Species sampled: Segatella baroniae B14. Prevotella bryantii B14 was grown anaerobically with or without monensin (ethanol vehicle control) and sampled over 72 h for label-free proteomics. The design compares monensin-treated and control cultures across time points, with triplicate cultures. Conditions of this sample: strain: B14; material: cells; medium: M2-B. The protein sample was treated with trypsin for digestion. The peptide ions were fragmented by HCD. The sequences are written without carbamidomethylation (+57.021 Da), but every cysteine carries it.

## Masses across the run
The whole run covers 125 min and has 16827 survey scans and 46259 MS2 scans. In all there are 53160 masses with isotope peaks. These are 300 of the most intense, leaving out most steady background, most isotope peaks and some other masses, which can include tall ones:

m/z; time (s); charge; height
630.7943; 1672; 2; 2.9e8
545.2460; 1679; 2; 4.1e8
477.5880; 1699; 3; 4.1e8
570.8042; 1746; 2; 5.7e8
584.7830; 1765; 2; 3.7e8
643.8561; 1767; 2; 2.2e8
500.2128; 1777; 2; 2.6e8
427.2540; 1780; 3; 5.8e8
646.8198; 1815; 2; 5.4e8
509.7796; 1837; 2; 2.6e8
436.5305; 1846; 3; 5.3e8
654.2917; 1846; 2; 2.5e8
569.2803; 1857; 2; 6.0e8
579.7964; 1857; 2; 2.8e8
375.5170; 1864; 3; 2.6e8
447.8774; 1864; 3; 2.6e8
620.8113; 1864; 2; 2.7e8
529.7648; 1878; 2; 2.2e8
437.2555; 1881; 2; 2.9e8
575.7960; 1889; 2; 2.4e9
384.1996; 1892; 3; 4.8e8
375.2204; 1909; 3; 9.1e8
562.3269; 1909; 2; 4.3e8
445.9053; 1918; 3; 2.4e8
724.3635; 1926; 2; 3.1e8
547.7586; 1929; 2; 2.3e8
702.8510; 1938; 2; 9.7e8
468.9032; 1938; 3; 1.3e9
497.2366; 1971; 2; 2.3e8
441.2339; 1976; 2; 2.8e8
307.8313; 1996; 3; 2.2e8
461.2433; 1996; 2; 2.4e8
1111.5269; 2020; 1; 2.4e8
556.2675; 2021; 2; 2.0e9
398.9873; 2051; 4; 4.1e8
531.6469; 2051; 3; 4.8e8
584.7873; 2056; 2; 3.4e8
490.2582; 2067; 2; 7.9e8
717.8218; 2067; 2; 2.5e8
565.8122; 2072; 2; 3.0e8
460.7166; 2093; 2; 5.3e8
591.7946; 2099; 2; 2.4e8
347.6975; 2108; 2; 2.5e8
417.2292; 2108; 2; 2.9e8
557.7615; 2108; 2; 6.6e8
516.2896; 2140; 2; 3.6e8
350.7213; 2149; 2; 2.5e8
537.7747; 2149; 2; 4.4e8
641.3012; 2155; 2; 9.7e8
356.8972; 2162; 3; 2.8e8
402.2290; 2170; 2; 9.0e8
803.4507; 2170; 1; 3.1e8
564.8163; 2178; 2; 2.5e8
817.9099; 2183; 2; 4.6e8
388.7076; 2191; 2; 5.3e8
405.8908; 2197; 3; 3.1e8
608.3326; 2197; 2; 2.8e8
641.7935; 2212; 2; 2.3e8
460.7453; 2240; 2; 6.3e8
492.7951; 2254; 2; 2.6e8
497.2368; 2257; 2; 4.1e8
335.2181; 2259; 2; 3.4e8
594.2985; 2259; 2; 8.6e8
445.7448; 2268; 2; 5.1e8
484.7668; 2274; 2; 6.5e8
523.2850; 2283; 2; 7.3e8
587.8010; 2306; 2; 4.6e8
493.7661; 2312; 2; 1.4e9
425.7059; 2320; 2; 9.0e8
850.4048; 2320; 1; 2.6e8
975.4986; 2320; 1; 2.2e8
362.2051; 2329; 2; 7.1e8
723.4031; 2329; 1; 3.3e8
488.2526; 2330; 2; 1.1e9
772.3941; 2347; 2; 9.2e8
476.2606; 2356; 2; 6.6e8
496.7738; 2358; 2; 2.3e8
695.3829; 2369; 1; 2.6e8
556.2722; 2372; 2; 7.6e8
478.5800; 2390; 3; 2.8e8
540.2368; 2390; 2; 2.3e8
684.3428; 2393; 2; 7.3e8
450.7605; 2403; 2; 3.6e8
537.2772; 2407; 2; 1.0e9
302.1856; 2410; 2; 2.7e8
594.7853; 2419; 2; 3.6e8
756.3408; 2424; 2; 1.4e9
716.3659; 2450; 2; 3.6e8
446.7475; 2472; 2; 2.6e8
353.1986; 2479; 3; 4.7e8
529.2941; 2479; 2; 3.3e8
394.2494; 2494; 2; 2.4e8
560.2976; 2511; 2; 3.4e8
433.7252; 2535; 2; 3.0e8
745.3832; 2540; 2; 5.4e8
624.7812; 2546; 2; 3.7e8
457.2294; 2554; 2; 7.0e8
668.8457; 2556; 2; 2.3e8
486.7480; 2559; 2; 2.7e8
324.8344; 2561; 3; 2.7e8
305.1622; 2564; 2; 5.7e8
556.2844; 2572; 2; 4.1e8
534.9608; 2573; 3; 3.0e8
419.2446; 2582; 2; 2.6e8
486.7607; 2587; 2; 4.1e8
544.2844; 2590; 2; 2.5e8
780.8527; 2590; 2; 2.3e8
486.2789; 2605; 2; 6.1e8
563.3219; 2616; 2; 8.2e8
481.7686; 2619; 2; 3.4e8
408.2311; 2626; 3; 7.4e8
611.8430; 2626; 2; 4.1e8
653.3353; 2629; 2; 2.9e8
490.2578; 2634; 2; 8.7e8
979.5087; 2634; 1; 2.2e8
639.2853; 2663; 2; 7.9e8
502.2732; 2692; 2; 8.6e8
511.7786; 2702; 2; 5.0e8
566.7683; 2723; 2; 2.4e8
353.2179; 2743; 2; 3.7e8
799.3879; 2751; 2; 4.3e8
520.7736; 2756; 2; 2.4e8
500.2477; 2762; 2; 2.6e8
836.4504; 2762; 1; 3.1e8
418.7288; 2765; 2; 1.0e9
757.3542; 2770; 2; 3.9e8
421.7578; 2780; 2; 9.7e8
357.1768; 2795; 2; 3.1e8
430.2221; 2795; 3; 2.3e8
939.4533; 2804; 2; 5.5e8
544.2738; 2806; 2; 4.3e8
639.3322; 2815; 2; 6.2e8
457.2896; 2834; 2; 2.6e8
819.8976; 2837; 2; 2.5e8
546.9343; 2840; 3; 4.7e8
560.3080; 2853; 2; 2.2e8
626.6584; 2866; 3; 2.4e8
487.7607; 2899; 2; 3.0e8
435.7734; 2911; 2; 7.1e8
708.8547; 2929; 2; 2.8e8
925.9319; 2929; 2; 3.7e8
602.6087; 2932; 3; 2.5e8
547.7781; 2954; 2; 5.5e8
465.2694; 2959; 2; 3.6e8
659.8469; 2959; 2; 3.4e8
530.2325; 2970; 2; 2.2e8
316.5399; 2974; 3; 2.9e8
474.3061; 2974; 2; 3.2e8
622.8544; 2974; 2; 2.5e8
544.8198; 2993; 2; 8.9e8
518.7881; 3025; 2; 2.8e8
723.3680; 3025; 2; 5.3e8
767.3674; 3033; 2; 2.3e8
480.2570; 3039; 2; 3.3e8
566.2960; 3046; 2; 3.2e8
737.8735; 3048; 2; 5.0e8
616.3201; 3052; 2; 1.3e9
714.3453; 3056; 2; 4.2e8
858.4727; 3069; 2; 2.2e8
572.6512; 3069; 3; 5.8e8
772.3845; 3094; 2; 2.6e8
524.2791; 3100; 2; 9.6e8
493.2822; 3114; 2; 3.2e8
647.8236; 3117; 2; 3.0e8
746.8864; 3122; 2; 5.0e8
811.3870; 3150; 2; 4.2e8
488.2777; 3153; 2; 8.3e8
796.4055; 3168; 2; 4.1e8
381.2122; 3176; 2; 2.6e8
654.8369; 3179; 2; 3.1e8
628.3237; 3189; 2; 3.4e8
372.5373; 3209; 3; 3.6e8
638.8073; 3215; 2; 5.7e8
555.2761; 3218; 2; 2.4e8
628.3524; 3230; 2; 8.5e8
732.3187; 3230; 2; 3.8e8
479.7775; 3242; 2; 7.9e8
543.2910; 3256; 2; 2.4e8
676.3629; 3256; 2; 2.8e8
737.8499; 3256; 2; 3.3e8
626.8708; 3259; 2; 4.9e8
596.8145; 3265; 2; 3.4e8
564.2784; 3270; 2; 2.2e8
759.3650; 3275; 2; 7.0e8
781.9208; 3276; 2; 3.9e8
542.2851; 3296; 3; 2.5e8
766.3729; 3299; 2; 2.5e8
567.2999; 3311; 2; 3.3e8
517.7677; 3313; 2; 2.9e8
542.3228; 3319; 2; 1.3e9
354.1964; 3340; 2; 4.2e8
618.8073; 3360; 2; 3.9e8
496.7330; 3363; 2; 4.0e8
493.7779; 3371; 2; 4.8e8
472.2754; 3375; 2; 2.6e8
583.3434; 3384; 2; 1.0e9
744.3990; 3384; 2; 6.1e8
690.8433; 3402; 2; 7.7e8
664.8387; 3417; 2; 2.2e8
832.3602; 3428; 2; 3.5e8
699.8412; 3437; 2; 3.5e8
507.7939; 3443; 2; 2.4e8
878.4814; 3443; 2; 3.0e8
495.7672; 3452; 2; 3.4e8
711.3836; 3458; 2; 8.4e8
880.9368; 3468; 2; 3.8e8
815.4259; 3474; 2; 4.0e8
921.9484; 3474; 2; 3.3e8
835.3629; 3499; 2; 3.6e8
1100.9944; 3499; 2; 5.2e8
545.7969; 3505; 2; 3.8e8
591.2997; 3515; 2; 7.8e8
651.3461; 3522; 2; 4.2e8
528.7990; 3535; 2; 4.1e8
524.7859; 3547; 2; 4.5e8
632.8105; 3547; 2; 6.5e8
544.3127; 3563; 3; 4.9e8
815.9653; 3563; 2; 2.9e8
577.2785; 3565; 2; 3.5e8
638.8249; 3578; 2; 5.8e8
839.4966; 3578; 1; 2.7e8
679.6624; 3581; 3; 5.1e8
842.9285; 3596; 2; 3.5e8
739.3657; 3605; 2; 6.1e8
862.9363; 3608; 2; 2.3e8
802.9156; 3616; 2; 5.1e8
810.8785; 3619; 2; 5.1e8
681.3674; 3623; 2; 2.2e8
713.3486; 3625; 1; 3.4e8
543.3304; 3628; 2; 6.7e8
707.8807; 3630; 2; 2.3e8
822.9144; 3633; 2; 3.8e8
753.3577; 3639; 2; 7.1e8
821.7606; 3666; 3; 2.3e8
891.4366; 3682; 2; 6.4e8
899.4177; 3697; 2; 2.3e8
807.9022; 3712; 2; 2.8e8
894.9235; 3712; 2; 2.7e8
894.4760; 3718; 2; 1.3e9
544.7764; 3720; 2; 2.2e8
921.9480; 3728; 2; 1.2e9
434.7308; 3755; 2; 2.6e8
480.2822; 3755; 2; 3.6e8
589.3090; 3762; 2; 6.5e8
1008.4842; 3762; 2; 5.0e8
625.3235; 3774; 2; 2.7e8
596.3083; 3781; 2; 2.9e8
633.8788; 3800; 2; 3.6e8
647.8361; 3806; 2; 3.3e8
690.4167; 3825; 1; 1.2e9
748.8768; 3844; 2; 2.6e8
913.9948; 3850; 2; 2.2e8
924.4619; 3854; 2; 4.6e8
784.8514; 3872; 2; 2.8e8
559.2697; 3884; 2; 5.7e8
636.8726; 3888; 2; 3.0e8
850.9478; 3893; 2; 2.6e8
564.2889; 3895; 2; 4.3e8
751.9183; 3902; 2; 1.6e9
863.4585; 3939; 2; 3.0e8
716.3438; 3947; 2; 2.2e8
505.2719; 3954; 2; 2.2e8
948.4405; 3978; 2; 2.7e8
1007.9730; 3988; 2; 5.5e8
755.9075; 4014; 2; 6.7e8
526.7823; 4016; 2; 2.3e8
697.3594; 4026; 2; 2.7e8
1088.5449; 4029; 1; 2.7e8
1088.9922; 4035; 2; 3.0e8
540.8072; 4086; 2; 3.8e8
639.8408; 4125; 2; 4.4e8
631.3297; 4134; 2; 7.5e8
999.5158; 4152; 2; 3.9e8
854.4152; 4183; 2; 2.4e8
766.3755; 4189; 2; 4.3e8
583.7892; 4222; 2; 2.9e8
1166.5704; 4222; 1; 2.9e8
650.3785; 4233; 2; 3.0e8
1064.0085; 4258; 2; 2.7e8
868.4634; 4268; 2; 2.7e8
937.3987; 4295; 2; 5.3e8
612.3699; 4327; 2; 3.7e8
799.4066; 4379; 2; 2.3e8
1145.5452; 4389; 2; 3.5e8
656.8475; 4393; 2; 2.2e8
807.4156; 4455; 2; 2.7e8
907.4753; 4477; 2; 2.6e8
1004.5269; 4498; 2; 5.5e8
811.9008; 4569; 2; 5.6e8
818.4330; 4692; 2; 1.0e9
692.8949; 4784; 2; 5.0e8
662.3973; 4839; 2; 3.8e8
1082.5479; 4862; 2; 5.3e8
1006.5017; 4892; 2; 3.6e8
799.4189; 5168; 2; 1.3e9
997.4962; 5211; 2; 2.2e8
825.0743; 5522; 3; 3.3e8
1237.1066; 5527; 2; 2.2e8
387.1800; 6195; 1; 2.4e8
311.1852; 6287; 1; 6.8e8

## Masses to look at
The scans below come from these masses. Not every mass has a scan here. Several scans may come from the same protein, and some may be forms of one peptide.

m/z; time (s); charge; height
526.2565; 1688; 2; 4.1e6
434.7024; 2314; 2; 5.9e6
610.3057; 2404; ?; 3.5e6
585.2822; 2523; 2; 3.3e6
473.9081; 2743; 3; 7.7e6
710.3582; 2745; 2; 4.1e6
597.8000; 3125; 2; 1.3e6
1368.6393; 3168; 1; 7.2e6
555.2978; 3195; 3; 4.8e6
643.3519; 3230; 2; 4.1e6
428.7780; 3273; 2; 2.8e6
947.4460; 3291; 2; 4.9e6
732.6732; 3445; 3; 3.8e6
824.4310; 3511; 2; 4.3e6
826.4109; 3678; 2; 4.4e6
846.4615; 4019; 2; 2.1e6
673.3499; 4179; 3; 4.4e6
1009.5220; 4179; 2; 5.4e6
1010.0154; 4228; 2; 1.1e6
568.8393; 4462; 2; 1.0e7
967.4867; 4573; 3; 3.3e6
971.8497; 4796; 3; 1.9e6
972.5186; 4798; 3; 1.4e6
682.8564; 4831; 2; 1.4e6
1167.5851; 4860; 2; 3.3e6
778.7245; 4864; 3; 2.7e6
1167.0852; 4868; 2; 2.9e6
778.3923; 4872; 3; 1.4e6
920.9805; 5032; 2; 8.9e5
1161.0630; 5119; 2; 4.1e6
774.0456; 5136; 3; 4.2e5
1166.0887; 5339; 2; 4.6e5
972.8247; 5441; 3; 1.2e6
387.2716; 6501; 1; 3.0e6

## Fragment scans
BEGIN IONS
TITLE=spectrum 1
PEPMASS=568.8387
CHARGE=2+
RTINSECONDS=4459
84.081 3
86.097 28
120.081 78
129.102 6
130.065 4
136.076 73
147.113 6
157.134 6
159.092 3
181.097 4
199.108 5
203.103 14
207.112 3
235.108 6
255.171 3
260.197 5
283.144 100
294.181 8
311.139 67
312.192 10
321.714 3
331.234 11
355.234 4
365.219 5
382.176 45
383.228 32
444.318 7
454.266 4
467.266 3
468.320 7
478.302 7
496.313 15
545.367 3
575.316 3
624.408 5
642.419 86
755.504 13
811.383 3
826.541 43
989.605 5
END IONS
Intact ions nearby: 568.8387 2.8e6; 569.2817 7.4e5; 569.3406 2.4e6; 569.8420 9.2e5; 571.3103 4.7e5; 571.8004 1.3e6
Assigned peaks:
- 147.113: y1
- 260.197: y2
- 331.234: y3
- 444.318: y4
- 545.367: y5
- 642.419: y6
- 321.714: y6++
- 755.504: y7
- 826.541: y8
- 989.605: y9
- 311.139: b2
- 382.176: b3
- 129.102: y1-H2O
- 624.408: y6-H2O
- 283.144: a2
- 181.097: internal-PT-H2O
- 199.108: internal-PT
- 207.112: internal-YA-CO
- 235.108: internal-YA
- 294.181: internal-IPT-H2O
- 312.192: internal-IPT
- 383.228: internal-AIPT
- 496.313: internal-PTLAL
- 84.081: imm(K-NH3)
- 86.097: imm(L/I)
- 120.081: imm(F)
- 136.076: imm(Y)
Proposed sequence: FYAIPTLALK (prob. 0.99)

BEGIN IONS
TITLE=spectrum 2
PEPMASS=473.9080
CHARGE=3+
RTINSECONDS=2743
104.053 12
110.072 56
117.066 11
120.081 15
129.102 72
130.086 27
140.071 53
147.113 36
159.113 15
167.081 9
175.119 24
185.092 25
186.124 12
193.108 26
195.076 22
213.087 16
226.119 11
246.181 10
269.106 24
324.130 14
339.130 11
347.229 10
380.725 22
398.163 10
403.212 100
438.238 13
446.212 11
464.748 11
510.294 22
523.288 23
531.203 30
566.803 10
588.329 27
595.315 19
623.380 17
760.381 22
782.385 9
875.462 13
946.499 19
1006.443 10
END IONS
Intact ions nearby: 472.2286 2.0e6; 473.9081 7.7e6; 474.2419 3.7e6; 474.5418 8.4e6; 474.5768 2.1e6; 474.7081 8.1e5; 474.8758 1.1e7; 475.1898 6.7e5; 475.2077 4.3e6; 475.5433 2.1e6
Assigned peaks:
- 147.113: y1
- 246.181: y2
- 347.229: y3
- 510.294: y4
- 623.380: y5
- 380.725: y6++
- 875.462: y7
- 438.238: y7++
- 946.499: y8
- 523.288: y9++
- 566.803: y10++
- 595.315: y11++
- 129.102: y1-H2O
- 130.086: y1-NH3
- 464.748: y8-H2O++
- 213.087: b2-H2O
- 324.130: internal-ADH
- 110.072: imm(H)
Proposed sequence: ETGSVADHIYTVK (prob. 0.99)
Likely also present: HMFDMGDGKPMR [z=3] - y1 175.119, b2 269.106, y3 403.212, b4 531.203, y5 588.329, y7 760.381, y9 1006.443

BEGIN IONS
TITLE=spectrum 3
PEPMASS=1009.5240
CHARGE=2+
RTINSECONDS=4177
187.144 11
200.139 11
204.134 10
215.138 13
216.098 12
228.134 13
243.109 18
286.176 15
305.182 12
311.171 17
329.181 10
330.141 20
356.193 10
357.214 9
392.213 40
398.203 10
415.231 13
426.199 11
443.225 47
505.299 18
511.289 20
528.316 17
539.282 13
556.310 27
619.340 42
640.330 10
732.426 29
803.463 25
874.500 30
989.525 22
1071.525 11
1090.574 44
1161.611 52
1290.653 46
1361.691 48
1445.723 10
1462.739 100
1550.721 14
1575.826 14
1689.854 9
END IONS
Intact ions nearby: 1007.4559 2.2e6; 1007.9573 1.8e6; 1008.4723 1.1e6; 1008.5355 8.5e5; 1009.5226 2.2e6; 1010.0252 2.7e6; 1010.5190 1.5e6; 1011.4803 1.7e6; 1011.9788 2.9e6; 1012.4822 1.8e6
Assigned peaks:
- 204.134: y2
- 305.182: y3
- 392.213: y4
- 505.299: y5
- 619.340: y6
- 732.426: y7
- 803.463: y8
- 874.500: y9
- 989.525: y10
- 1090.574: y11
- 1161.611: y12
- 1290.653: y13
- 1361.691: y14
- 1462.739: y15
- 1575.826: y16
- 1689.854: y17
- 329.181: b3
- 443.225: b4
- 556.310: b5
- 1445.723: y15-NH3
- 311.171: b3-H2O
- 426.199: b4-NH3
- 539.282: b5-NH3
- 640.330: b6-NH3
- 415.231: a4
- 528.316: a5
- 187.144: internal-IT-CO
- 200.139: internal-NI-CO
- 215.138: internal-IT
- 216.098: internal-SQ
- 228.134: internal-NI
- 243.109: internal-QN
- 286.176: internal-ITA
- 330.141: internal-SQN
- 356.193: internal-QNI
Proposed sequence: LSQNITAEATDAALNISTGK (prob. 0.99)

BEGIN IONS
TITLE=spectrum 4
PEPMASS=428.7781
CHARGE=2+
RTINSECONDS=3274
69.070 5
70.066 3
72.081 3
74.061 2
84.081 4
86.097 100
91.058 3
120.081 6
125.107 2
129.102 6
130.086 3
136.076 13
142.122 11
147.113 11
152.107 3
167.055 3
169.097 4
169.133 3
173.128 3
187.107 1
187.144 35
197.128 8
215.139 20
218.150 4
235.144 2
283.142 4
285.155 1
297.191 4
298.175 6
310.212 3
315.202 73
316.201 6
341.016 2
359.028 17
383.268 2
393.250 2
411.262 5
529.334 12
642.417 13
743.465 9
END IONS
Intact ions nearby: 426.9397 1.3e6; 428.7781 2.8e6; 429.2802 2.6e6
Assigned peaks:
- 147.113: y1
- 218.150: y2
- 315.202: y3
- 529.334: y5
- 642.417: y6
- 743.465: y7
- 215.139: b2
- 129.102: y1-H2O
- 130.086: y1-NH3
- 297.191: y3-H2O
- 298.175: y3-NH3
- 197.128: b2-H2O
- 310.212: b3-H2O
- 411.262: b4-H2O
- 187.144: a2
- 169.097: internal-PA
- 70.066: imm(P)
- 74.061: imm(T)
- 84.081: imm(K-NH3)
- 86.097: imm(L/I)
Proposed sequence: ITITIPAK (prob. 0.99)

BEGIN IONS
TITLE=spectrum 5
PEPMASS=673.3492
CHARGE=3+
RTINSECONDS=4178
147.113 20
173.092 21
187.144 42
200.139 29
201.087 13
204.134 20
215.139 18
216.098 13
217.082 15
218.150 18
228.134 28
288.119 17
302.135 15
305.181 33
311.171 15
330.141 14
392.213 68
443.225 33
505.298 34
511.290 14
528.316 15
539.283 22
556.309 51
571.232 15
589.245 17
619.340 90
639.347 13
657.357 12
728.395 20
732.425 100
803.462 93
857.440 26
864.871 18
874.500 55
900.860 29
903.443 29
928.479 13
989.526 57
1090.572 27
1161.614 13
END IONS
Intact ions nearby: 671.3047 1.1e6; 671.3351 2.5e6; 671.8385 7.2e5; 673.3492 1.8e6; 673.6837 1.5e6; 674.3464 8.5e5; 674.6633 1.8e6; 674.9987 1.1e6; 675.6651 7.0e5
Same neutral mass as scan 3, at another charge and at about the same time. Recurring here: scan 3's y5, y6, y7, y8, y9, y10, y11 and y12.
Assigned peaks:
- 147.113: y1
- 204.134: y2
- 305.181: y3
- 392.213: y4
- 505.298: y5
- 619.340: y6
- 732.425: y7
- 803.462: y8
- 874.500: y9
- 989.526: y10
- 1090.572: y11
- 1161.614: y12
- 443.225: b4
- 556.309: b5
- 657.357: b6
- 728.395: b7
- 857.440: b8
- 928.479: b9
- 311.171: b3-H2O
- 539.283: b5-NH3
- 639.347: b6-H2O
- 528.316: a5
- 173.092: internal-TA
- 187.144: internal-IT-CO
- 200.139: internal-NI-CO
- 201.087: internal-AE
- 215.139: internal-IT
- 216.098: internal-SQ
- 217.082: internal-TD
- 228.134: internal-NI
- 288.119: internal-ATD
- 302.135: internal-TAE
- 330.141: internal-SQN
Proposed sequence: LSQNITAEATDAALNISTGK (prob. 0.99)

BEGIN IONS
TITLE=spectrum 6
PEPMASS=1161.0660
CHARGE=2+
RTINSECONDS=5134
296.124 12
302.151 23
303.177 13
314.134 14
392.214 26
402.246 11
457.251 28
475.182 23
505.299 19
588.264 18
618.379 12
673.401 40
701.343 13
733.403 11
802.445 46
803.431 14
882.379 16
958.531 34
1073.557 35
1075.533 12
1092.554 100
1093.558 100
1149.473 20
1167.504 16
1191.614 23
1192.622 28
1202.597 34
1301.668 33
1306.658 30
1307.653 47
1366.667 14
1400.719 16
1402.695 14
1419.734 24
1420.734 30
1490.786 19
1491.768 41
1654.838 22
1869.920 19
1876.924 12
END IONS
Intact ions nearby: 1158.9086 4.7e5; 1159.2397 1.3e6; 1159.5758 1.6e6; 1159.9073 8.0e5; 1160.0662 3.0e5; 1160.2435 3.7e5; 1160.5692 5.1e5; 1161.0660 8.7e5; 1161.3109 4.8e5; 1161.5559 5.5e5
Assigned peaks:
- 392.214: y4
- 505.299: y5
- 618.379: y6
- 733.403: y7
- 1092.554: y10
- 1191.614: y11
- 1306.658: y12
- 1419.734: y13
- 1490.786: y14
- 1075.533: y10-NH3
- 1402.695: y13-NH3
- 302.151: b3-H2O
- 882.379: b9-H2O
- 475.182: internal-PFDD
- 588.264: internal-PFDDI
- 1093.558: y10 isotope
- 1192.622: y11 isotope
- 1307.653: y12 isotope
- 1420.734: y13 isotope
Proposed sequence: ATFMGGTYAIDVPFDDIISASK picked at isotope +2 (prob. 0.90)

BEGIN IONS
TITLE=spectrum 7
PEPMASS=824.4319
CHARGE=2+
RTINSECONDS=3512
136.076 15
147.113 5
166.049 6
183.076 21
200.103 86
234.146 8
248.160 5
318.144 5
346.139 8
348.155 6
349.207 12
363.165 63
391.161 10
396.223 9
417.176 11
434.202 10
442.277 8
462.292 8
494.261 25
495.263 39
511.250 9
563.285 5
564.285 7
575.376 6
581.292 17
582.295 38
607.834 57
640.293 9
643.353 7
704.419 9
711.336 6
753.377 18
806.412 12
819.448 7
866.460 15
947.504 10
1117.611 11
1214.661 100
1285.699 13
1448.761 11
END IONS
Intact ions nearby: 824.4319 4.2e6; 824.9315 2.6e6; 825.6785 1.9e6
Assigned peaks:
- 147.113: y1
- 248.160: y2
- 349.207: y3
- 462.292: y4
- 575.376: y5
- 704.419: y6
- 819.448: y7
- 947.504: y8
- 1117.611: y10
- 1214.661: y11
- 607.834: y11++
- 1285.699: y12
- 643.353: y12++
- 1448.761: y13
- 200.103: b2
- 363.165: b3
- 434.202: b4
- 183.076: b2-NH3
- 346.139: b3-NH3
- 417.176: b4-NH3
- 396.223: internal-PGLQ
- 511.250: internal-PGLQD
- 640.293: internal-PGLQDE
- 136.076: imm(Y)
Proposed sequence: AQYAPGLQDEIITTK (prob. 0.99)

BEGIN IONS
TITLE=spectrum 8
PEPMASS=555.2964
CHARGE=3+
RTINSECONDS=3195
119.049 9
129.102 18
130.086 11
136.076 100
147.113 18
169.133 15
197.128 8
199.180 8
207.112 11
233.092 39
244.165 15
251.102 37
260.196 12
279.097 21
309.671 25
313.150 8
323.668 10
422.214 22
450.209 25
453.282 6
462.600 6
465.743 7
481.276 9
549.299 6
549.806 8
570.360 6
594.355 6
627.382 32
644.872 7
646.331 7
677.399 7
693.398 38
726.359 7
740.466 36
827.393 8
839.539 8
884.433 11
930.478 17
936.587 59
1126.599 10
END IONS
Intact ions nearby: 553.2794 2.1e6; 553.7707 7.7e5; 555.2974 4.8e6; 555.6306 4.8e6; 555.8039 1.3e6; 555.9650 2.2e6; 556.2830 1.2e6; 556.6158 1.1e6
Assigned peaks:
- 147.113: y1
- 260.196: y2
- 570.360: y6
- 627.382: y7
- 740.466: y8
- 839.539: y9
- 936.587: y10
- 644.872: y13++
- 693.398: y14++
- 462.600: y14+++
- 279.097: b2
- 129.102: y1-H2O
- 130.086: y1-NH3
- 251.102: a2
- 549.299: precursor-H2O+++
- 169.133: internal-PV-CO
- 197.128: internal-PV
- 313.150: internal-PTN
- 450.209: internal-PTNH
- 481.276: internal-PVLGGG
- 646.331: internal-PTNHPV
- 136.076: imm(Y)
Proposed sequence: YDPTNHPVLGGGPVIK (prob. 0.99)

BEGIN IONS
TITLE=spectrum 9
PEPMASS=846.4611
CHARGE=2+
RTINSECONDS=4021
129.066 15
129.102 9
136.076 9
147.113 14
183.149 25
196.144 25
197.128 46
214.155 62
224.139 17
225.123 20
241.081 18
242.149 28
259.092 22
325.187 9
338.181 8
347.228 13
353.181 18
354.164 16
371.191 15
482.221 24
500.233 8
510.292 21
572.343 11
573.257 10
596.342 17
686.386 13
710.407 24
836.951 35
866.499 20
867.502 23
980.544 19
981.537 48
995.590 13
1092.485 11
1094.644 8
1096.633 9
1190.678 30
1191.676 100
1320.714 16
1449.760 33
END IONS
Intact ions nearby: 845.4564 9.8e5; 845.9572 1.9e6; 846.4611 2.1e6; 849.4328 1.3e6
Assigned peaks:
- 147.113: y1
- 347.228: y3
- 510.292: y4
- 710.407: y6
- 866.499: y8
- 981.537: y9
- 1191.676: y11
- 596.342: y11++
- 1320.714: y12
- 1449.760: y13
- 242.149: b2
- 371.191: b3
- 500.233: b4
- 129.102: y1-H2O
- 224.139: b2-H2O
- 225.123: b2-NH3
- 353.181: b3-H2O
- 354.164: b3-NH3
- 482.221: b4-H2O
- 214.155: a2
- 836.951: precursor-H2O++
- 241.081: internal-EE-H2O
- 259.092: internal-EE
- 136.076: imm(Y)
- 867.502: y8 isotope
Proposed sequence: QIEEPIN(deam)GVSIYSIK picked at isotope +1 (prob. 0.70) / QIEEPINGVSIYSIK picked at isotope +2 (prob. 0.20)
The 1 Da shift has two readings: isotope or deamidation.

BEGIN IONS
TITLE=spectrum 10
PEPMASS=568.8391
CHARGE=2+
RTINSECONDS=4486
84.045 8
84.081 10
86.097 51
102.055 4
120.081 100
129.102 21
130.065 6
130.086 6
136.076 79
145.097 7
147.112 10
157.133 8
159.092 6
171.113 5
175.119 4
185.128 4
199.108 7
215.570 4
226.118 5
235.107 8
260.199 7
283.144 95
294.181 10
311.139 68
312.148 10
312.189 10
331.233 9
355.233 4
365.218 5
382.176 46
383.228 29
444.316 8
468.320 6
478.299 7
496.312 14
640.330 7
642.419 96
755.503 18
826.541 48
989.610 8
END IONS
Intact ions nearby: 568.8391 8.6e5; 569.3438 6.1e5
Same precursor as scan 1 and at about the same time. Shared peaks include scan 1's y1, y2, y3, y4, y6, y7, y8 and y9.
Assigned peaks:
- 147.112: y1
- 260.199: y2
- 331.233: y3
- 444.316: y4
- 642.419: y6
- 755.503: y7
- 826.541: y8
- 989.610: y9
- 311.139: b2
- 382.176: b3
- 129.102: y1-H2O
- 130.086: y1-NH3
- 283.144: a2
- 157.133: internal-AI-CO
- 171.113: internal-PT-CO
- 185.128: internal-AI
- 199.108: internal-PT
- 235.107: internal-YA
- 294.181: internal-IPT-H2O
- 312.189: internal-IPT
- 383.228: internal-AIPT
- 496.312: internal-PTLAL
- 84.081: imm(K-NH3)
- 86.097: imm(L/I)
- 120.081: imm(F)
- 136.076: imm(Y)
Proposed sequence: FYAIPTLALK (prob. 0.99)

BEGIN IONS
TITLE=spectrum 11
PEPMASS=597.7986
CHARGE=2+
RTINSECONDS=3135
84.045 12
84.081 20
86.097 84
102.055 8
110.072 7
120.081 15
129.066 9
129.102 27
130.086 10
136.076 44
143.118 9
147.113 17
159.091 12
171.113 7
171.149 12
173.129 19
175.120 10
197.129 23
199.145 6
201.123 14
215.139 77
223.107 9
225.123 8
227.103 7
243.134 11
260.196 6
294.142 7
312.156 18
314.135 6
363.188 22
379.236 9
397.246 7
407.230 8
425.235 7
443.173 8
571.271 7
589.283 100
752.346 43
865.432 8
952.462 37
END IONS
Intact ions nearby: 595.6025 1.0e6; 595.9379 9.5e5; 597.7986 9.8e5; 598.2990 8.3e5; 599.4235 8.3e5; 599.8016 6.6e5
Assigned peaks:
- 147.113: y1
- 363.188: y3
- 589.283: y5
- 752.346: y6
- 865.432: y7
- 952.462: y8
- 243.134: b2
- 129.102: y1-H2O
- 130.086: y1-NH3
- 571.271: y5-H2O
- 225.123: b2-H2O
- 312.156: b3-H2O
- 425.235: b4-H2O
- 102.055: a1
- 215.139: a2
- 173.129: internal-IS-CO
- 201.123: internal-IS
- 227.103: internal-PE
- 314.135: internal-PES
- 84.045: imm(E-H2O)
- 84.081: imm(K-NH3)
- 86.097: imm(L/I)
- 136.076: imm(Y)
Proposed sequence: EISLYPESEK (prob. 0.99)

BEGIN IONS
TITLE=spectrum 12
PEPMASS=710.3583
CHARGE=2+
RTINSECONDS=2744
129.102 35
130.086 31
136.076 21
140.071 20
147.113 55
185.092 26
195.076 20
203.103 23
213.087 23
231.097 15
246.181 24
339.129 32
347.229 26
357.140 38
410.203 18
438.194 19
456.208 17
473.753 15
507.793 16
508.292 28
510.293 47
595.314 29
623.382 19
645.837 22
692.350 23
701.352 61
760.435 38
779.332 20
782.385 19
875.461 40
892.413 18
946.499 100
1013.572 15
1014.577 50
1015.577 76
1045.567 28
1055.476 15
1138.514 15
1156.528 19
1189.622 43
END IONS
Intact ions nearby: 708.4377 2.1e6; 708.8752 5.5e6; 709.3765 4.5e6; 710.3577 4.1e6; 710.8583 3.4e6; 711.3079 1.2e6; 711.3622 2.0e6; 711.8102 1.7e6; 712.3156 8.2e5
The same neutral mass as scan 2, at another charge and at about the same time. Shared peaks include that scan's y1, y2, y3, y4, y7, y8 and y11++.
Assigned peaks:
- 147.113: y1
- 246.181: y2
- 347.229: y3
- 510.293: y4
- 760.435: y6
- 875.461: y7
- 946.499: y8
- 473.753: y8++
- 1045.567: y9
- 1189.622: y11
- 595.314: y11++
- 645.837: y12++
- 231.097: b2
- 129.102: y1-H2O
- 130.086: y1-NH3
- 213.087: b2-H2O
- 357.140: b4-H2O
- 456.208: b5-H2O
- 779.332: b8-H2O
- 892.413: b9-H2O
- 1055.476: b10-H2O
- 1156.528: b11-H2O
- 203.103: a2
- 701.352: precursor-H2O++
- 136.076: imm(Y)
Proposed sequence: ETGSVADHIYTVK (prob. 0.99)

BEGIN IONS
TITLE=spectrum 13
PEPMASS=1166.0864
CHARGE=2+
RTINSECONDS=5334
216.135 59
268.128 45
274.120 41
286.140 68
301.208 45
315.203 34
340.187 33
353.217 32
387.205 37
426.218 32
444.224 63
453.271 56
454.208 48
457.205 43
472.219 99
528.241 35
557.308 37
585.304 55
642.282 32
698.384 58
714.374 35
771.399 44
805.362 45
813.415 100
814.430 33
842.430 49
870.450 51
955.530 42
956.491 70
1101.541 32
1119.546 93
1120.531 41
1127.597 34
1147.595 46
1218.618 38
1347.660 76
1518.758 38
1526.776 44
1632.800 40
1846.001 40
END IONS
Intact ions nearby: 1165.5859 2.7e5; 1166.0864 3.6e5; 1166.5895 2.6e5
Assigned peaks: -
Proposed sequence: no reliable match

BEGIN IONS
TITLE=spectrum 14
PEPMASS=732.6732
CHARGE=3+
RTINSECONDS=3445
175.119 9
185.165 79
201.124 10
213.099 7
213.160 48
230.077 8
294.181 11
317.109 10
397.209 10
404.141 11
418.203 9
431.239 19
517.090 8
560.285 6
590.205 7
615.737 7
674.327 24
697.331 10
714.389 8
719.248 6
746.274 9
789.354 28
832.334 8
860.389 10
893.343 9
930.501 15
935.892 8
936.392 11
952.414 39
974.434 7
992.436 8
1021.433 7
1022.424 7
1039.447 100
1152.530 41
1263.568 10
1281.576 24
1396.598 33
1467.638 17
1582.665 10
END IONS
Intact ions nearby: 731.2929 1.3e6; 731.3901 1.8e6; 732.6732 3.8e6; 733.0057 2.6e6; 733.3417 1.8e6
Assigned peaks:
- 294.181: y2
- 431.239: y3
- 560.285: y4
- 674.327: y5
- 789.354: y6
- 952.414: y7
- 1039.447: y8
- 1152.530: y9
- 1281.576: y10
- 1396.598: y11
- 1467.638: y12
- 1582.665: y13
- 935.892: y16++
- 992.436: y17++
- 213.160: b2
- 1021.433: y8-H2O
- 1022.424: y8-NH3
- 1263.568: y10-H2O
- 185.165: a2
- 201.124: internal-IS
- 230.077: internal-ND
- 317.109: internal-SND
- 404.141: internal-SSND
- 936.392: y16++ isotope
Proposed sequence: IVISSNDADELSYDNEHFK (prob. 0.99)

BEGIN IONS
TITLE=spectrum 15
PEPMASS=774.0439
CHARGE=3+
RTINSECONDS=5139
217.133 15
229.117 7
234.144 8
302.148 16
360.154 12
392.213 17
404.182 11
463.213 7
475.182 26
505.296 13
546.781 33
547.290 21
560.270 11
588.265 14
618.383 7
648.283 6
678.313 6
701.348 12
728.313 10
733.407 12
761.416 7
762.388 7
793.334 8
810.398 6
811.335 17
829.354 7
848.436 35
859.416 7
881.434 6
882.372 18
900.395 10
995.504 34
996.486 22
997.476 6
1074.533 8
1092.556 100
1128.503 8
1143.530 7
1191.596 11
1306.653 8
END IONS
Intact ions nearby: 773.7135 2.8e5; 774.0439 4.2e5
Assigned peaks:
- 234.144: y2
- 392.213: y4
- 505.296: y5
- 618.383: y6
- 733.407: y7
- 848.436: y8
- 995.504: y9
- 1092.556: y10
- 546.781: y10++
- 1306.653: y12
- 829.354: b8
- 900.395: b9
- 1128.503: b11
- 302.148: b3-H2O
- 648.283: b7-H2O
- 811.335: b8-H2O
- 882.372: b9-H2O
- 229.117: internal-ID
- 360.154: internal-PFD
- 475.182: internal-PFDD
- 588.265: internal-PFDDI
- 701.348: internal-PFDDII
Proposed sequence: ATFMGGTYAIDVPFDDIISASK picked at isotope +1 (prob. 0.99)

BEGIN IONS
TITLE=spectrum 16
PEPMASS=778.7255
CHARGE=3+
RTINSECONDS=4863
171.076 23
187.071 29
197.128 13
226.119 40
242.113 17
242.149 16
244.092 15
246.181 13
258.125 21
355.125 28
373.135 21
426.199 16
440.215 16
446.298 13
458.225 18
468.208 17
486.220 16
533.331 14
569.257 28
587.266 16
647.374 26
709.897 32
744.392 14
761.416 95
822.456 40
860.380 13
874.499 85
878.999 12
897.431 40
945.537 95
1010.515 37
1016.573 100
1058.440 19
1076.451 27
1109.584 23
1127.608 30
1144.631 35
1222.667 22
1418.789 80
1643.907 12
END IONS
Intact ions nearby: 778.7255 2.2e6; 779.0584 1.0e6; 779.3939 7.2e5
Assigned peaks:
- 246.181: y2
- 446.298: y4
- 533.331: y5
- 647.374: y6
- 761.416: y7
- 874.499: y8
- 945.537: y9
- 1016.573: y10
- 1144.631: y11
- 187.071: b2
- 244.092: b3
- 373.135: b4
- 486.220: b5
- 587.266: b6
- 860.380: b8
- 1076.451: b10
- 744.392: y7-NH3
- 1127.608: y11-NH3
- 355.125: b4-H2O
- 468.208: b5-H2O
- 569.257: b6-H2O
- 1058.440: b10-H2O
- 458.225: a5
- 242.149: internal-LQ
Proposed sequence: EGGEITSWSELQAALNNSSIVK picked at isotope +1 (prob. 0.99)

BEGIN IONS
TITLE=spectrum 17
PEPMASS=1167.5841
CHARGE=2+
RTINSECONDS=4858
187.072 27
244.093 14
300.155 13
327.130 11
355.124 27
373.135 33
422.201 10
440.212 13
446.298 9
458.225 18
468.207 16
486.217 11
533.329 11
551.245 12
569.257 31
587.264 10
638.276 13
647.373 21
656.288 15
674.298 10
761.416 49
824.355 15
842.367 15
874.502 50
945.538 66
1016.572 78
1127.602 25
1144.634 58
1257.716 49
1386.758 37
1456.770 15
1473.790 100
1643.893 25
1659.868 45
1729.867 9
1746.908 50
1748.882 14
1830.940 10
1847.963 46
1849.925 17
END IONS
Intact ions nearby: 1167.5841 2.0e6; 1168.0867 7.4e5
Assigned peaks:
- 446.298: y4
- 533.329: y5
- 647.373: y6
- 761.416: y7
- 874.502: y8
- 945.538: y9
- 1016.572: y10
- 1144.634: y11
- 1257.716: y12
- 1386.758: y13
- 1473.790: y14
- 1659.868: y15
- 1746.908: y16
- 1847.963: y17
- 187.072: b2
- 244.093: b3
- 373.135: b4
- 486.217: b5
- 587.264: b6
- 674.298: b7
- 1127.602: y11-NH3
- 1456.770: y14-NH3
- 1729.867: y16-NH3
- 1830.940: y17-NH3
- 355.124: b4-H2O
- 468.207: b5-H2O
- 569.257: b6-H2O
- 656.288: b7-H2O
- 842.367: b8-H2O
- 458.225: a5
- 300.155: internal-GEI
Proposed sequence: EGGEITSWSELQAALNNSSIVK picked at isotope +1 (prob. 0.99)

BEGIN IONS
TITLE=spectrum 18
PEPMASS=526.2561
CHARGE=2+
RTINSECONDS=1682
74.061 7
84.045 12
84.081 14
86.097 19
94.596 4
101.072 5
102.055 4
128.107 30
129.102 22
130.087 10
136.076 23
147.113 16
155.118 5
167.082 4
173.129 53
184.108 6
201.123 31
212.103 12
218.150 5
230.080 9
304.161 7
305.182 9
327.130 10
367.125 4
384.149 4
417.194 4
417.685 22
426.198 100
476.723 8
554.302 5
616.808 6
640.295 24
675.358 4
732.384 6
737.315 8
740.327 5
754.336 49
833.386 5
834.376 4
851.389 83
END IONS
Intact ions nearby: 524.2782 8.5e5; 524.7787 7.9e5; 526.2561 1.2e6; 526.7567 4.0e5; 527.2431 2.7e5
Assigned peaks:
- 147.113: y1
- 218.150: y2
- 305.182: y3
- 640.295: y6
- 754.336: y7
- 851.389: y8
- 426.198: y8++
- 476.723: y9++
- 201.123: b2
- 129.102: y1-H2O
- 130.087: y1-NH3
- 737.315: y7-NH3
- 833.386: y8-H2O
- 417.194: y8-H2O++
- 417.685: y8-NH3++
- 173.129: a2
- 184.108: internal-PN-CO
- 212.103: internal-PN
- 327.130: internal-PND
- 384.149: internal-PNDG
- 74.061: imm(T)
- 84.081: imm(K-NH3)
- 136.076: imm(Y)
Proposed sequence: VTPNDGYSAK (prob. 0.99)

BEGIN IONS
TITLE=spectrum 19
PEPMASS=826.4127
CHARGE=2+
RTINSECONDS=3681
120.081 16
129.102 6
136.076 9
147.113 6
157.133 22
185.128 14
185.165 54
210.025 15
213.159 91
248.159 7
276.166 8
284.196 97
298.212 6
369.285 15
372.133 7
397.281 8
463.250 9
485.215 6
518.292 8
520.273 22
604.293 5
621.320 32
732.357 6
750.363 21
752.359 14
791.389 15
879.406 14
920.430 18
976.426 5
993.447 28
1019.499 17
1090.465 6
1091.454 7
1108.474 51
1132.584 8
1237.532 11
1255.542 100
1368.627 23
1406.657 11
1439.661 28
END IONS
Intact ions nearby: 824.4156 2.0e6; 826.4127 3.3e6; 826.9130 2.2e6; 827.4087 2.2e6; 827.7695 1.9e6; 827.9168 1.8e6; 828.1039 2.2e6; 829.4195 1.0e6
Assigned peaks:
- 147.113: y1
- 248.159: y2
- 463.250: y4
- 520.273: y5
- 621.320: y6
- 750.363: y7
- 879.406: y8
- 993.447: y9
- 1108.474: y10
- 1255.542: y11
- 1368.627: y12
- 1439.661: y13
- 213.159: b2
- 284.196: b3
- 397.281: b4
- 129.102: y1-H2O
- 604.293: y6-NH3
- 732.357: y7-H2O
- 976.426: y9-NH3
- 1090.465: y10-H2O
- 1091.454: y10-NH3
- 1237.532: y11-H2O
- 185.165: a2
- 369.285: a4
- 157.133: internal-LA-CO
- 185.128: internal-LA
- 298.212: internal-LAI
- 120.081: imm(F)
Proposed sequence: VLAIFDNEETGSQTK (prob. 0.99)

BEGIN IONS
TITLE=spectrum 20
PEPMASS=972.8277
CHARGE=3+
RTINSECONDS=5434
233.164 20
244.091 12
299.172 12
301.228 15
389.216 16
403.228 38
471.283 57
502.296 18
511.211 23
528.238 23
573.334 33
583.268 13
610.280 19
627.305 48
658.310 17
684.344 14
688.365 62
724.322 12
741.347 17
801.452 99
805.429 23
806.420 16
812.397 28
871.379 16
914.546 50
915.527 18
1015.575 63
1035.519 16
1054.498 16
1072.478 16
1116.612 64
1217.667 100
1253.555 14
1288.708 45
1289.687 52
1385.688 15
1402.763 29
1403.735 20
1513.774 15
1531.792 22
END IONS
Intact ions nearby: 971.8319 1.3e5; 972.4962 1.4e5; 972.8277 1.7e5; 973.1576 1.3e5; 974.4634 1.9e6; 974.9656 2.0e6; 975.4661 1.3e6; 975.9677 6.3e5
Assigned peaks:
- 403.228: y4
- 502.296: y5
- 573.334: y6
- 688.365: y7
- 801.452: y8
- 914.546: y9
- 1015.575: y10
- 1116.612: y11
- 1217.667: y12
- 1288.708: y13
- 1402.763: y14
- 1531.792: y15
- 299.172: b3
- 528.238: b5
- 627.305: b6
- 741.347: b7
- 812.397: b8
- 1513.774: y15-H2O
- 511.211: b5-NH3
- 610.280: b6-NH3
- 724.322: b7-NH3
- 1253.555: b12-H2O
- 244.091: internal-QD
Proposed sequence: AVQDNVNATQTEIENATTTLIDAVNAAK picked at isotope +1 (prob. 0.98)

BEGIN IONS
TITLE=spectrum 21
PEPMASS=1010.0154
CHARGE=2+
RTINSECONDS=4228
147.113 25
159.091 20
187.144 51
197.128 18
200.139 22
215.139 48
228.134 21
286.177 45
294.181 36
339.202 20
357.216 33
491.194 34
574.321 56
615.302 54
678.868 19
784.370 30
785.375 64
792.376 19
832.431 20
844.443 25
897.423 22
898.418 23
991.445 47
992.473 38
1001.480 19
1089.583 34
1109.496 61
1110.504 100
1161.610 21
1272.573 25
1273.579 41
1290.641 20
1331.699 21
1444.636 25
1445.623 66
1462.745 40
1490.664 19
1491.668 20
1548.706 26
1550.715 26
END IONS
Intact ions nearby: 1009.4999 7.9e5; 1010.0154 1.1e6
Assigned peaks:
- 147.113: y1
- 1161.610: y12
- 1290.641: y13
- 1462.745: y15
Proposed sequence: LSQN(deam)ITAEATDAALNISTGK (prob. 0.45) / LSQ(deam)NITAEATDAALNISTGK (prob. 0.10)

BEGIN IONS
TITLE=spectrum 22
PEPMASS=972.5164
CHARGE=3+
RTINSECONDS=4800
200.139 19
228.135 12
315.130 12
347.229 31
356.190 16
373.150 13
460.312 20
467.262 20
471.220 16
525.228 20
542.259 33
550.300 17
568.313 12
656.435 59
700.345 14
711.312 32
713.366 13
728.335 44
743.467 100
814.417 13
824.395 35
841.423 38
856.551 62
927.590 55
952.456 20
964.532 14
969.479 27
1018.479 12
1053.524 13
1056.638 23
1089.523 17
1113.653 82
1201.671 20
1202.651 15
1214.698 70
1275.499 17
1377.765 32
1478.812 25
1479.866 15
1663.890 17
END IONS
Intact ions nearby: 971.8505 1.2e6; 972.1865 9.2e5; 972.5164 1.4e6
Assigned peaks:
- 347.229: y3
- 460.312: y4
- 656.435: y6
- 743.467: y7
- 856.551: y8
- 927.590: y9
- 1056.638: y10
- 1113.653: y11
- 1214.698: y12
- 1377.765: y13
- 1478.812: y14
- 1663.890: y16
- 228.135: b2
- 356.190: b3
- 471.220: b4
- 542.259: b5
- 728.335: b6
- 841.423: b7
- 969.479: b8
- 964.532: y19-NH3++
- 525.228: b5-NH3
- 711.312: b6-NH3
- 824.395: b7-NH3
- 952.456: b8-NH3
- 200.139: a2
- 700.345: a6
- 315.130: internal-QDA
- 373.150: internal-DAW
- 467.262: internal-PIAGQ
- 568.313: internal-PIAGQT
Proposed sequence: NLQDAWIQPIAGQTYTGEAISPVITVK picked at isotope +2 (prob. 0.99)

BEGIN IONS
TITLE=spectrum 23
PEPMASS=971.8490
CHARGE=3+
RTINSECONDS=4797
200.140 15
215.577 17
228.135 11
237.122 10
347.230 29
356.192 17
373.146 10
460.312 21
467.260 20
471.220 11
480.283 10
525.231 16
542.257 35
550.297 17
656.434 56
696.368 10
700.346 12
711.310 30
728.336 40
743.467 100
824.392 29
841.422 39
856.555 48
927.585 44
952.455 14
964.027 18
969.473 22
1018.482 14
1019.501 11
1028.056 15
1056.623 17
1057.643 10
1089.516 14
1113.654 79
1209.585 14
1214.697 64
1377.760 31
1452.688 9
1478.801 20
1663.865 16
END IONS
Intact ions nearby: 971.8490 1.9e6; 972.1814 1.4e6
Assigned peaks:
- 347.230: y3
- 460.312: y4
- 656.434: y6
- 743.467: y7
- 856.555: y8
- 927.585: y9
- 1056.623: y10
- 1113.654: y11
- 1214.697: y12
- 1377.760: y13
- 1478.801: y14
- 228.135: b2
- 356.192: b3
- 471.220: b4
- 542.257: b5
- 728.336: b6
- 841.422: b7
- 969.473: b8
- 964.027: y19-H2O++
- 1028.056: y20-H2O++
- 525.231: b5-NH3
- 711.310: b6-NH3
- 824.392: b7-NH3
- 952.455: b8-NH3
- 200.140: a2
- 700.346: a6
- 467.260: internal-PIAGQ
Proposed sequence: NLQDAWIQPIAGQTYTGEAISPVITVK (prob. 0.99)

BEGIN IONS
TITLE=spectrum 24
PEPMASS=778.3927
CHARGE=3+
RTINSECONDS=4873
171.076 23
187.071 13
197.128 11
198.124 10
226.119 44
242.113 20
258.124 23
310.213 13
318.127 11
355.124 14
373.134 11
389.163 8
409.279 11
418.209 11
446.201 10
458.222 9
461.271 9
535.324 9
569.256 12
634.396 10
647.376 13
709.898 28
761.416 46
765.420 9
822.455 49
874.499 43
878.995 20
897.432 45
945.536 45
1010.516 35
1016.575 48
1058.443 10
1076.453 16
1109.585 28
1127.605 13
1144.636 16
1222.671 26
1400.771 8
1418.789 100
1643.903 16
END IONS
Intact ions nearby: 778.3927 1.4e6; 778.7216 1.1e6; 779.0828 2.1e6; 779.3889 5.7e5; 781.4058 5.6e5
Assigned peaks:
- 647.376: y6
- 761.416: y7
- 874.499: y8
- 945.536: y9
- 1016.575: y10
- 1144.636: y11
- 187.071: b2
- 373.134: b4
- 1076.453: b10
- 1127.605: y11-NH3
- 355.124: b4-H2O
- 569.256: b6-H2O
- 1058.443: b10-H2O
- 458.222: internal-SELQ
Proposed sequence: EGGEITSWSELQAALNNSSIVK (prob. 0.90)
Likely also present: STAWMLPQPVLVIGTYDKEGK [z=3] - b4 446.201, y4 461.271, y8 897.432, y9 1010.516, y10 1109.585, y11 1222.671, y13 1418.789, y15 1643.903

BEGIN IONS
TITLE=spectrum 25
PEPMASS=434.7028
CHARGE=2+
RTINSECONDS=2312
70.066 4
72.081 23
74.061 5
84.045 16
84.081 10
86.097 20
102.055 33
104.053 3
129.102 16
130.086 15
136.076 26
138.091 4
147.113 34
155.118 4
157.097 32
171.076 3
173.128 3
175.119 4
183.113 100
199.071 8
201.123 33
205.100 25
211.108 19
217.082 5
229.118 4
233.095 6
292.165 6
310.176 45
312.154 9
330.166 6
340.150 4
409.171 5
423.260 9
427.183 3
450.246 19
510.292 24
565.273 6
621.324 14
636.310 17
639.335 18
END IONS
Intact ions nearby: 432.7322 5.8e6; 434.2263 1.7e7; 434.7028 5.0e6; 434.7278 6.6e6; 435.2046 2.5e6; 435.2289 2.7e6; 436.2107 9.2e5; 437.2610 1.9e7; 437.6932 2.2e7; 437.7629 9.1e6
Assigned peaks:
- 175.119: y1
- 450.246: y4
- 565.273: y5
- 636.310: y6
- 233.095: b2
- 74.061: a1
- 205.100: a2
- 104.053: imm(M)
Proposed sequence: TMADAGFR (prob. 0.90)

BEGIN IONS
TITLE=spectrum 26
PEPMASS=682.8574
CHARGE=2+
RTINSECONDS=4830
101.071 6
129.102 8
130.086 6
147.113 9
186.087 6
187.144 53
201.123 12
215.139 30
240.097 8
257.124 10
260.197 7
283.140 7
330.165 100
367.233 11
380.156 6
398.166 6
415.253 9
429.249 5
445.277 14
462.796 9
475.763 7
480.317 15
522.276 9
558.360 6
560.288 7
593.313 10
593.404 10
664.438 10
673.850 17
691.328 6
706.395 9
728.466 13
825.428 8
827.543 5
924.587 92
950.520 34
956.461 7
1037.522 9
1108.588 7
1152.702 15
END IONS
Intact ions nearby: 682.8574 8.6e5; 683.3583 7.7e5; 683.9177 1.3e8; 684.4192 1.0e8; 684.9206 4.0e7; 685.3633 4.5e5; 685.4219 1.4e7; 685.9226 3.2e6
Assigned peaks:
- 147.113: y1
- 260.197: y2
- 522.276: y4
- 593.313: y5
- 706.395: y6
- 950.520: y8
- 475.763: y8++
- 1108.588: y10
- 186.087: b2
- 257.124: b3
- 129.102: y1-H2O
- 130.086: y1-NH3
- 240.097: b3-NH3
- 398.166: b5-NH3
- 825.428: b9-H2O
- 956.461: b10-H2O
- 101.071: a1
- 673.850: precursor-H2O++
- 429.249: internal-PFLA
- 560.288: internal-PFLAM
- 691.328: internal-PFLAMM
Proposed sequence: QGAASPFLAMMLK (prob. 0.99)

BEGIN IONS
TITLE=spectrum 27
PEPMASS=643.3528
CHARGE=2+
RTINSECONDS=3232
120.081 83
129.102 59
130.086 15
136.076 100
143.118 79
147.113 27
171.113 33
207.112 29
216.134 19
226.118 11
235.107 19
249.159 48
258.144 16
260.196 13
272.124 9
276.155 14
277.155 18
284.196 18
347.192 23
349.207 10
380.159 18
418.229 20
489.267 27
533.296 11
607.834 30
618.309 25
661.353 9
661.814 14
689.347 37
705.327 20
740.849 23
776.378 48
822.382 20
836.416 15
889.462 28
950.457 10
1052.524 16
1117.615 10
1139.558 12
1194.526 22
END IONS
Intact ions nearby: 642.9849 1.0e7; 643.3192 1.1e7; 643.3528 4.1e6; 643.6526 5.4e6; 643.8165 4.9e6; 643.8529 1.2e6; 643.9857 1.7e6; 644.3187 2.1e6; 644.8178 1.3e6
Against scan 7, the neutral mass is about 362.16 Da lighter. Shared peaks include scan 7's y1, y3, y10 and y11++.
Assigned peaks:
- 147.113: y1
- 349.207: y3
- 1117.615: y10
- 607.834: y11++
- 226.118: b3
- 129.102: y1-H2O
- 130.086: y1-NH3
Proposed sequence: APGLQDEIITTK (prob. 0.85)

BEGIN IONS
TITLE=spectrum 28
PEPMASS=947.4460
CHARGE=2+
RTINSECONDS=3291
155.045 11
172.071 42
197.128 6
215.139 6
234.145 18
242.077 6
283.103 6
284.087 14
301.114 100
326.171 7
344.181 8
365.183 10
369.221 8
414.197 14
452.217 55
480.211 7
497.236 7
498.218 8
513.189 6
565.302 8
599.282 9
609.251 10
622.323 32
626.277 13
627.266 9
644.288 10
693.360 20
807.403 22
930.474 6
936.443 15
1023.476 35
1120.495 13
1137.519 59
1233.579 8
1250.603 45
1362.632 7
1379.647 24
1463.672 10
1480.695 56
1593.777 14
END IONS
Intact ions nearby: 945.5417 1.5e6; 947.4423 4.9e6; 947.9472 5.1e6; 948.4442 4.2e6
Assigned peaks:
- 234.145: y2
- 365.183: y3
- 452.217: y4
- 565.302: y5
- 622.323: y6
- 693.360: y7
- 807.403: y8
- 936.443: y9
- 1023.476: y10
- 1137.519: y11
- 1250.603: y12
- 1379.647: y13
- 1480.695: y14
- 1593.777: y15
- 172.071: b2
- 301.114: b3
- 414.197: b4
- 644.288: b6
- 1120.495: y11-NH3
- 1233.579: y12-NH3
- 1463.672: y14-NH3
- 155.045: b2-NH3
- 283.103: b3-H2O
- 284.087: b3-NH3
- 497.236: b5-H2O
- 498.218: b5-NH3
- 626.277: b6-H2O
- 627.266: b6-NH3
- 197.128: internal-IT-H2O
- 215.139: internal-IT
- 326.171: internal-EIT-H2O
- 344.181: internal-EIT
Proposed sequence: NGEITELNSENAGISMSK (prob. 0.99)

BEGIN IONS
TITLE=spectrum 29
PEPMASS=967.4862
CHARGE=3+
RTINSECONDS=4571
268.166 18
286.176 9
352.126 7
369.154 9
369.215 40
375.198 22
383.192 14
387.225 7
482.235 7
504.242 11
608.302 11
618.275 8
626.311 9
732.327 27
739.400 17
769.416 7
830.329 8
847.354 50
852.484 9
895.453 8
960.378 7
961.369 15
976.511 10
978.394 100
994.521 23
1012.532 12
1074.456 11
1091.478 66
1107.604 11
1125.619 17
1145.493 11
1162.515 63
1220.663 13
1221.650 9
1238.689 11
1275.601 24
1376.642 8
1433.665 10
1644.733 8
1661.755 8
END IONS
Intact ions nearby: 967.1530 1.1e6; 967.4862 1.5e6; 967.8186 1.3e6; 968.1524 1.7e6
Assigned peaks:
- 375.198: y4
- 504.242: y5
- 732.327: y7
- 847.354: y8
- 978.394: y9
- 1091.478: y10
- 1162.515: y11
- 1275.601: y12
- 1376.642: y13
- 1433.665: y14
- 1661.755: y16
- 286.176: b3
- 387.225: b4
- 769.416: b8
- 1012.532: b11
- 1125.619: b12
- 1238.689: b13
- 830.329: y8-NH3
- 960.378: y9-H2O
- 961.369: y9-NH3
- 1074.456: y10-NH3
- 1145.493: y11-NH3
- 1644.733: y16-NH3
- 268.166: b3-H2O
- 369.215: b4-H2O
- 895.453: b10-H2O
- 994.521: b11-H2O
- 1107.604: b12-H2O
- 383.192: internal-PVAD
Proposed sequence: ALTTPVADGSVIINNGTLAIMDNNEGNGK picked at isotope +1 (prob. 0.95)

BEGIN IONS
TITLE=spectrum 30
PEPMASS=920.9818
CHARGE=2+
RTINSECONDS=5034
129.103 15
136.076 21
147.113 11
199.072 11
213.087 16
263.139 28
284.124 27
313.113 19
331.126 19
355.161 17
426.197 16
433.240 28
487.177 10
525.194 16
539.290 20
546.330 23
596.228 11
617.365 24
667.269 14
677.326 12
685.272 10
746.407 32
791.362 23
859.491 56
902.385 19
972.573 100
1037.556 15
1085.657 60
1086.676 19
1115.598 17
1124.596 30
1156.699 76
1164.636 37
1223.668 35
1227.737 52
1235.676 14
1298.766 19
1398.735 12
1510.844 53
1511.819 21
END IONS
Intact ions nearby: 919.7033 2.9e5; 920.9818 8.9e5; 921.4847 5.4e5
Assigned peaks:
- 147.113: y1
- 433.240: y4
- 546.330: y5
- 617.365: y6
- 746.407: y7
- 859.491: y8
- 972.573: y9
- 1085.657: y10
- 1156.699: y11
- 1227.737: y12
- 1298.766: y13
- 1510.844: y15
- 331.126: b3
- 685.272: b7
- 129.103: y1-H2O
- 199.072: b2-H2O
- 313.113: b3-H2O
- 525.194: b5-H2O
- 596.228: b6-H2O
- 667.269: b7-H2O
- 213.087: internal-PD
- 284.124: internal-PDA
- 355.161: internal-PDAA
- 426.197: internal-PDAAA
Proposed sequence: ESNPDAAAILLEAINTAK (prob. 0.99)

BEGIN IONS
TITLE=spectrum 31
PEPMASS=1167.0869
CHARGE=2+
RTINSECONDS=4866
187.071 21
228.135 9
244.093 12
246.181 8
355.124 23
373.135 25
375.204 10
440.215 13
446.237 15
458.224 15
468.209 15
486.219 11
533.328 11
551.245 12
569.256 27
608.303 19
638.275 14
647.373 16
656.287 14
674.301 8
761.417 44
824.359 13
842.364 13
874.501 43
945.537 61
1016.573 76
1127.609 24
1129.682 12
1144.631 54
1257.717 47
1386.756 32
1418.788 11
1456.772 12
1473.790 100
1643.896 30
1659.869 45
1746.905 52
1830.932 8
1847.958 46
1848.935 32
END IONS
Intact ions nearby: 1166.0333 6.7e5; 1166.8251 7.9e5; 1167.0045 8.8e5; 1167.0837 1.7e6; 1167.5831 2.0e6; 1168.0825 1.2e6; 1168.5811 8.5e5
Same neutral mass as scan 24, in a different charge state and at about the same time. Shared peaks include scan 24's b2, b4, y6, y7, y8, y9, y10 and y11.
Assigned peaks:
- 246.181: y2
- 533.328: y5
- 647.373: y6
- 761.417: y7
- 874.501: y8
- 945.537: y9
- 1016.573: y10
- 1144.631: y11
- 1257.717: y12
- 1386.756: y13
- 1473.790: y14
- 1659.869: y15
- 1746.905: y16
- 1847.958: y17
- 187.071: b2
- 244.093: b3
- 373.135: b4
- 486.219: b5
- 674.301: b7
- 1127.609: y11-NH3
- 1456.772: y14-NH3
- 1830.932: y17-NH3
- 355.124: b4-H2O
- 468.209: b5-H2O
- 569.256: b6-H2O
- 656.287: b7-H2O
- 842.364: b8-H2O
- 458.224: a5
- 228.135: internal-LN
Proposed sequence: EGGEITSWSELQAALNNSSIVK (prob. 0.99)

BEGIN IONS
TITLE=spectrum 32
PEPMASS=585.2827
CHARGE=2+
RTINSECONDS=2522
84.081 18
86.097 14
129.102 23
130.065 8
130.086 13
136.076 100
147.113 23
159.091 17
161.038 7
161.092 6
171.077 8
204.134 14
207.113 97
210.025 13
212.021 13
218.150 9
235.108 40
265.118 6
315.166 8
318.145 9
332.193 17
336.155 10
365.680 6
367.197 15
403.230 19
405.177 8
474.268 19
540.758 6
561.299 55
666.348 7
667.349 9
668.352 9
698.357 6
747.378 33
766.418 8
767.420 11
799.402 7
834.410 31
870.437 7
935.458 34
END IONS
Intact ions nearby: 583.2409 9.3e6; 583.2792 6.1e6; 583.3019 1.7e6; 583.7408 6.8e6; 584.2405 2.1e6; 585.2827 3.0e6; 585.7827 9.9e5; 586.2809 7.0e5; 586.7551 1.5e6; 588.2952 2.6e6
Assigned peaks:
- 147.113: y1
- 218.150: y2
- 332.193: y3
- 403.230: y4
- 474.268: y5
- 561.299: y6
- 747.378: y7
- 834.410: y8
- 935.458: y9
- 235.108: b2
- 336.155: b3
- 129.102: y1-H2O
- 130.086: y1-NH3
- 315.166: y3-NH3
- 365.680: y7-NH3++
- 540.758: y10-H2O++
- 318.145: b3-H2O
- 405.177: b4-H2O
- 207.113: a2
- 265.118: internal-YT
- 84.081: imm(K-NH3)
- 136.076: imm(Y)
- 159.091: imm(W)
Proposed sequence: AYTSWSAANAK (prob. 0.99)

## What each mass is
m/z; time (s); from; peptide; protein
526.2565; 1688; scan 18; VTPNDGYSAK; Uncharacterized protein (D8DUC9)
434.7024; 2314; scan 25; TMADAGFR; M18 family aminopeptidase (D8DW69)
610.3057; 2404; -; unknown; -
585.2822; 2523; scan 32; AYTSWSAANAK; Uncharacterized protein (D8DUC9)
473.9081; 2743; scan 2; ETGSVADHIYTVK; M18 family aminopeptidase (D8DW69)
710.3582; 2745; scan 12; ETGSVADHIYTVK; M18 family aminopeptidase (D8DW69)
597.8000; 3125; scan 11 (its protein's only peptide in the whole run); EISLYPESEK; Putative lipoprotein (D8DX98) (rests on one peptide)
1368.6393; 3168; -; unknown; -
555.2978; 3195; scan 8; YDPTNHPVLGGGPVIK; M18 family aminopeptidase (D8DW69)
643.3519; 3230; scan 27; APGLQDEIITTK; Uncharacterized protein (D8DUC9)
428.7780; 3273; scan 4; ITITIPAK; Uncharacterized protein (D8DUC9)
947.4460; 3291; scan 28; NGEITELNSENAGISMSK; Uncharacterized protein (D8DUC9)
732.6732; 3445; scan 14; IVISSNDADELSYDNEHFK; Uncharacterized protein (D8DUC9)
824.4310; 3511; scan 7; AQYAPGLQDEIITTK; Uncharacterized protein (D8DUC9)
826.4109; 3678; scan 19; VLAIFDNEETGSQTK; M18 family aminopeptidase (D8DW69)
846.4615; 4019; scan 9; QIEEPIN(deam)GVSIYSIK picked at isotope +1 (uncertain); Uncharacterized protein (D8DUC9)
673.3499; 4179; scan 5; LSQNITAEATDAALNISTGK; Uncharacterized protein (D8DUC9)
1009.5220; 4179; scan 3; LSQNITAEATDAALNISTGK; Uncharacterized protein (D8DUC9)
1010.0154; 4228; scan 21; LSQN(deam)ITAEATDAALNISTGK (only a guess); Uncharacterized protein (D8DUC9), if the peptide is right
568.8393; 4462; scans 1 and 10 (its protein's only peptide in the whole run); FYAIPTLALK; Uncharacterized protein (D8DVA8) (rests on one peptide)
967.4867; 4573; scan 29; ALTTPVADGSVIINNGTLAIMDNNEGNGK picked at isotope +1; Uncharacterized protein (D8DUC9)
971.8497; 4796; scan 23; NLQDAWIQPIAGQTYTGEAISPVITVK; Uncharacterized protein (D8DUC9)
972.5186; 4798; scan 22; NLQDAWIQPIAGQTYTGEAISPVITVK picked at isotope +2; Uncharacterized protein (D8DUC9)
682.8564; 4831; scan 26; QGAASPFLAMMLK; M18 family aminopeptidase (D8DW69)
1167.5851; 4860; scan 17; EGGEITSWSELQAALNNSSIVK picked at isotope +1; Uncharacterized protein (D8DUC9)
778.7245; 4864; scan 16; EGGEITSWSELQAALNNSSIVK picked at isotope +1; Uncharacterized protein (D8DUC9)
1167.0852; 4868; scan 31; EGGEITSWSELQAALNNSSIVK; Uncharacterized protein (D8DUC9)
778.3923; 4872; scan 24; EGGEITSWSELQAALNNSSIVK; Uncharacterized protein (D8DUC9)
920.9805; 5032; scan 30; ESNPDAAAILLEAINTAK; Uncharacterized protein (D8DUC9)
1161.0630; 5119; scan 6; ATFMGGTYAIDVPFDDIISASK picked at isotope +2; Uncharacterized protein (D8DUC9)
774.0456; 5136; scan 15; ATFMGGTYAIDVPFDDIISASK picked at isotope +1; Uncharacterized protein (D8DUC9)
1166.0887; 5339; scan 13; unknown; -
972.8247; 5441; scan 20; AVQDNVNATQTEIENATTTLIDAVNAAK picked at isotope +1; Uncharacterized protein (D8DUC9)
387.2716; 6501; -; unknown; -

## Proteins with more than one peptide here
- Scans 2, 8, 12, 19, 25 and 26: 5 peptides of M18 family aminopeptidase (PBR_1779, D8DW69, Segatella baroniae). These scans cover residues 67-74, 257-284, 323-338 and 408-420 of its 428 residues.
- Scans 3, 4, 5, 6, 7, 9, 14, 15, 16, 17, 18, 20, 22, 23, 24, 27, 28, 29, 30, 31 and 32: 15 peptides of Uncharacterized protein (PBR_0402, D8DUC9, Segatella baroniae). These scans cover residues 17-26, 32-57, 81-107, 197-218, 251-310, 324-352, 488-533, 541-548, 560-574 and 610-628 of its 734 residues. Scan 21 may belong here too.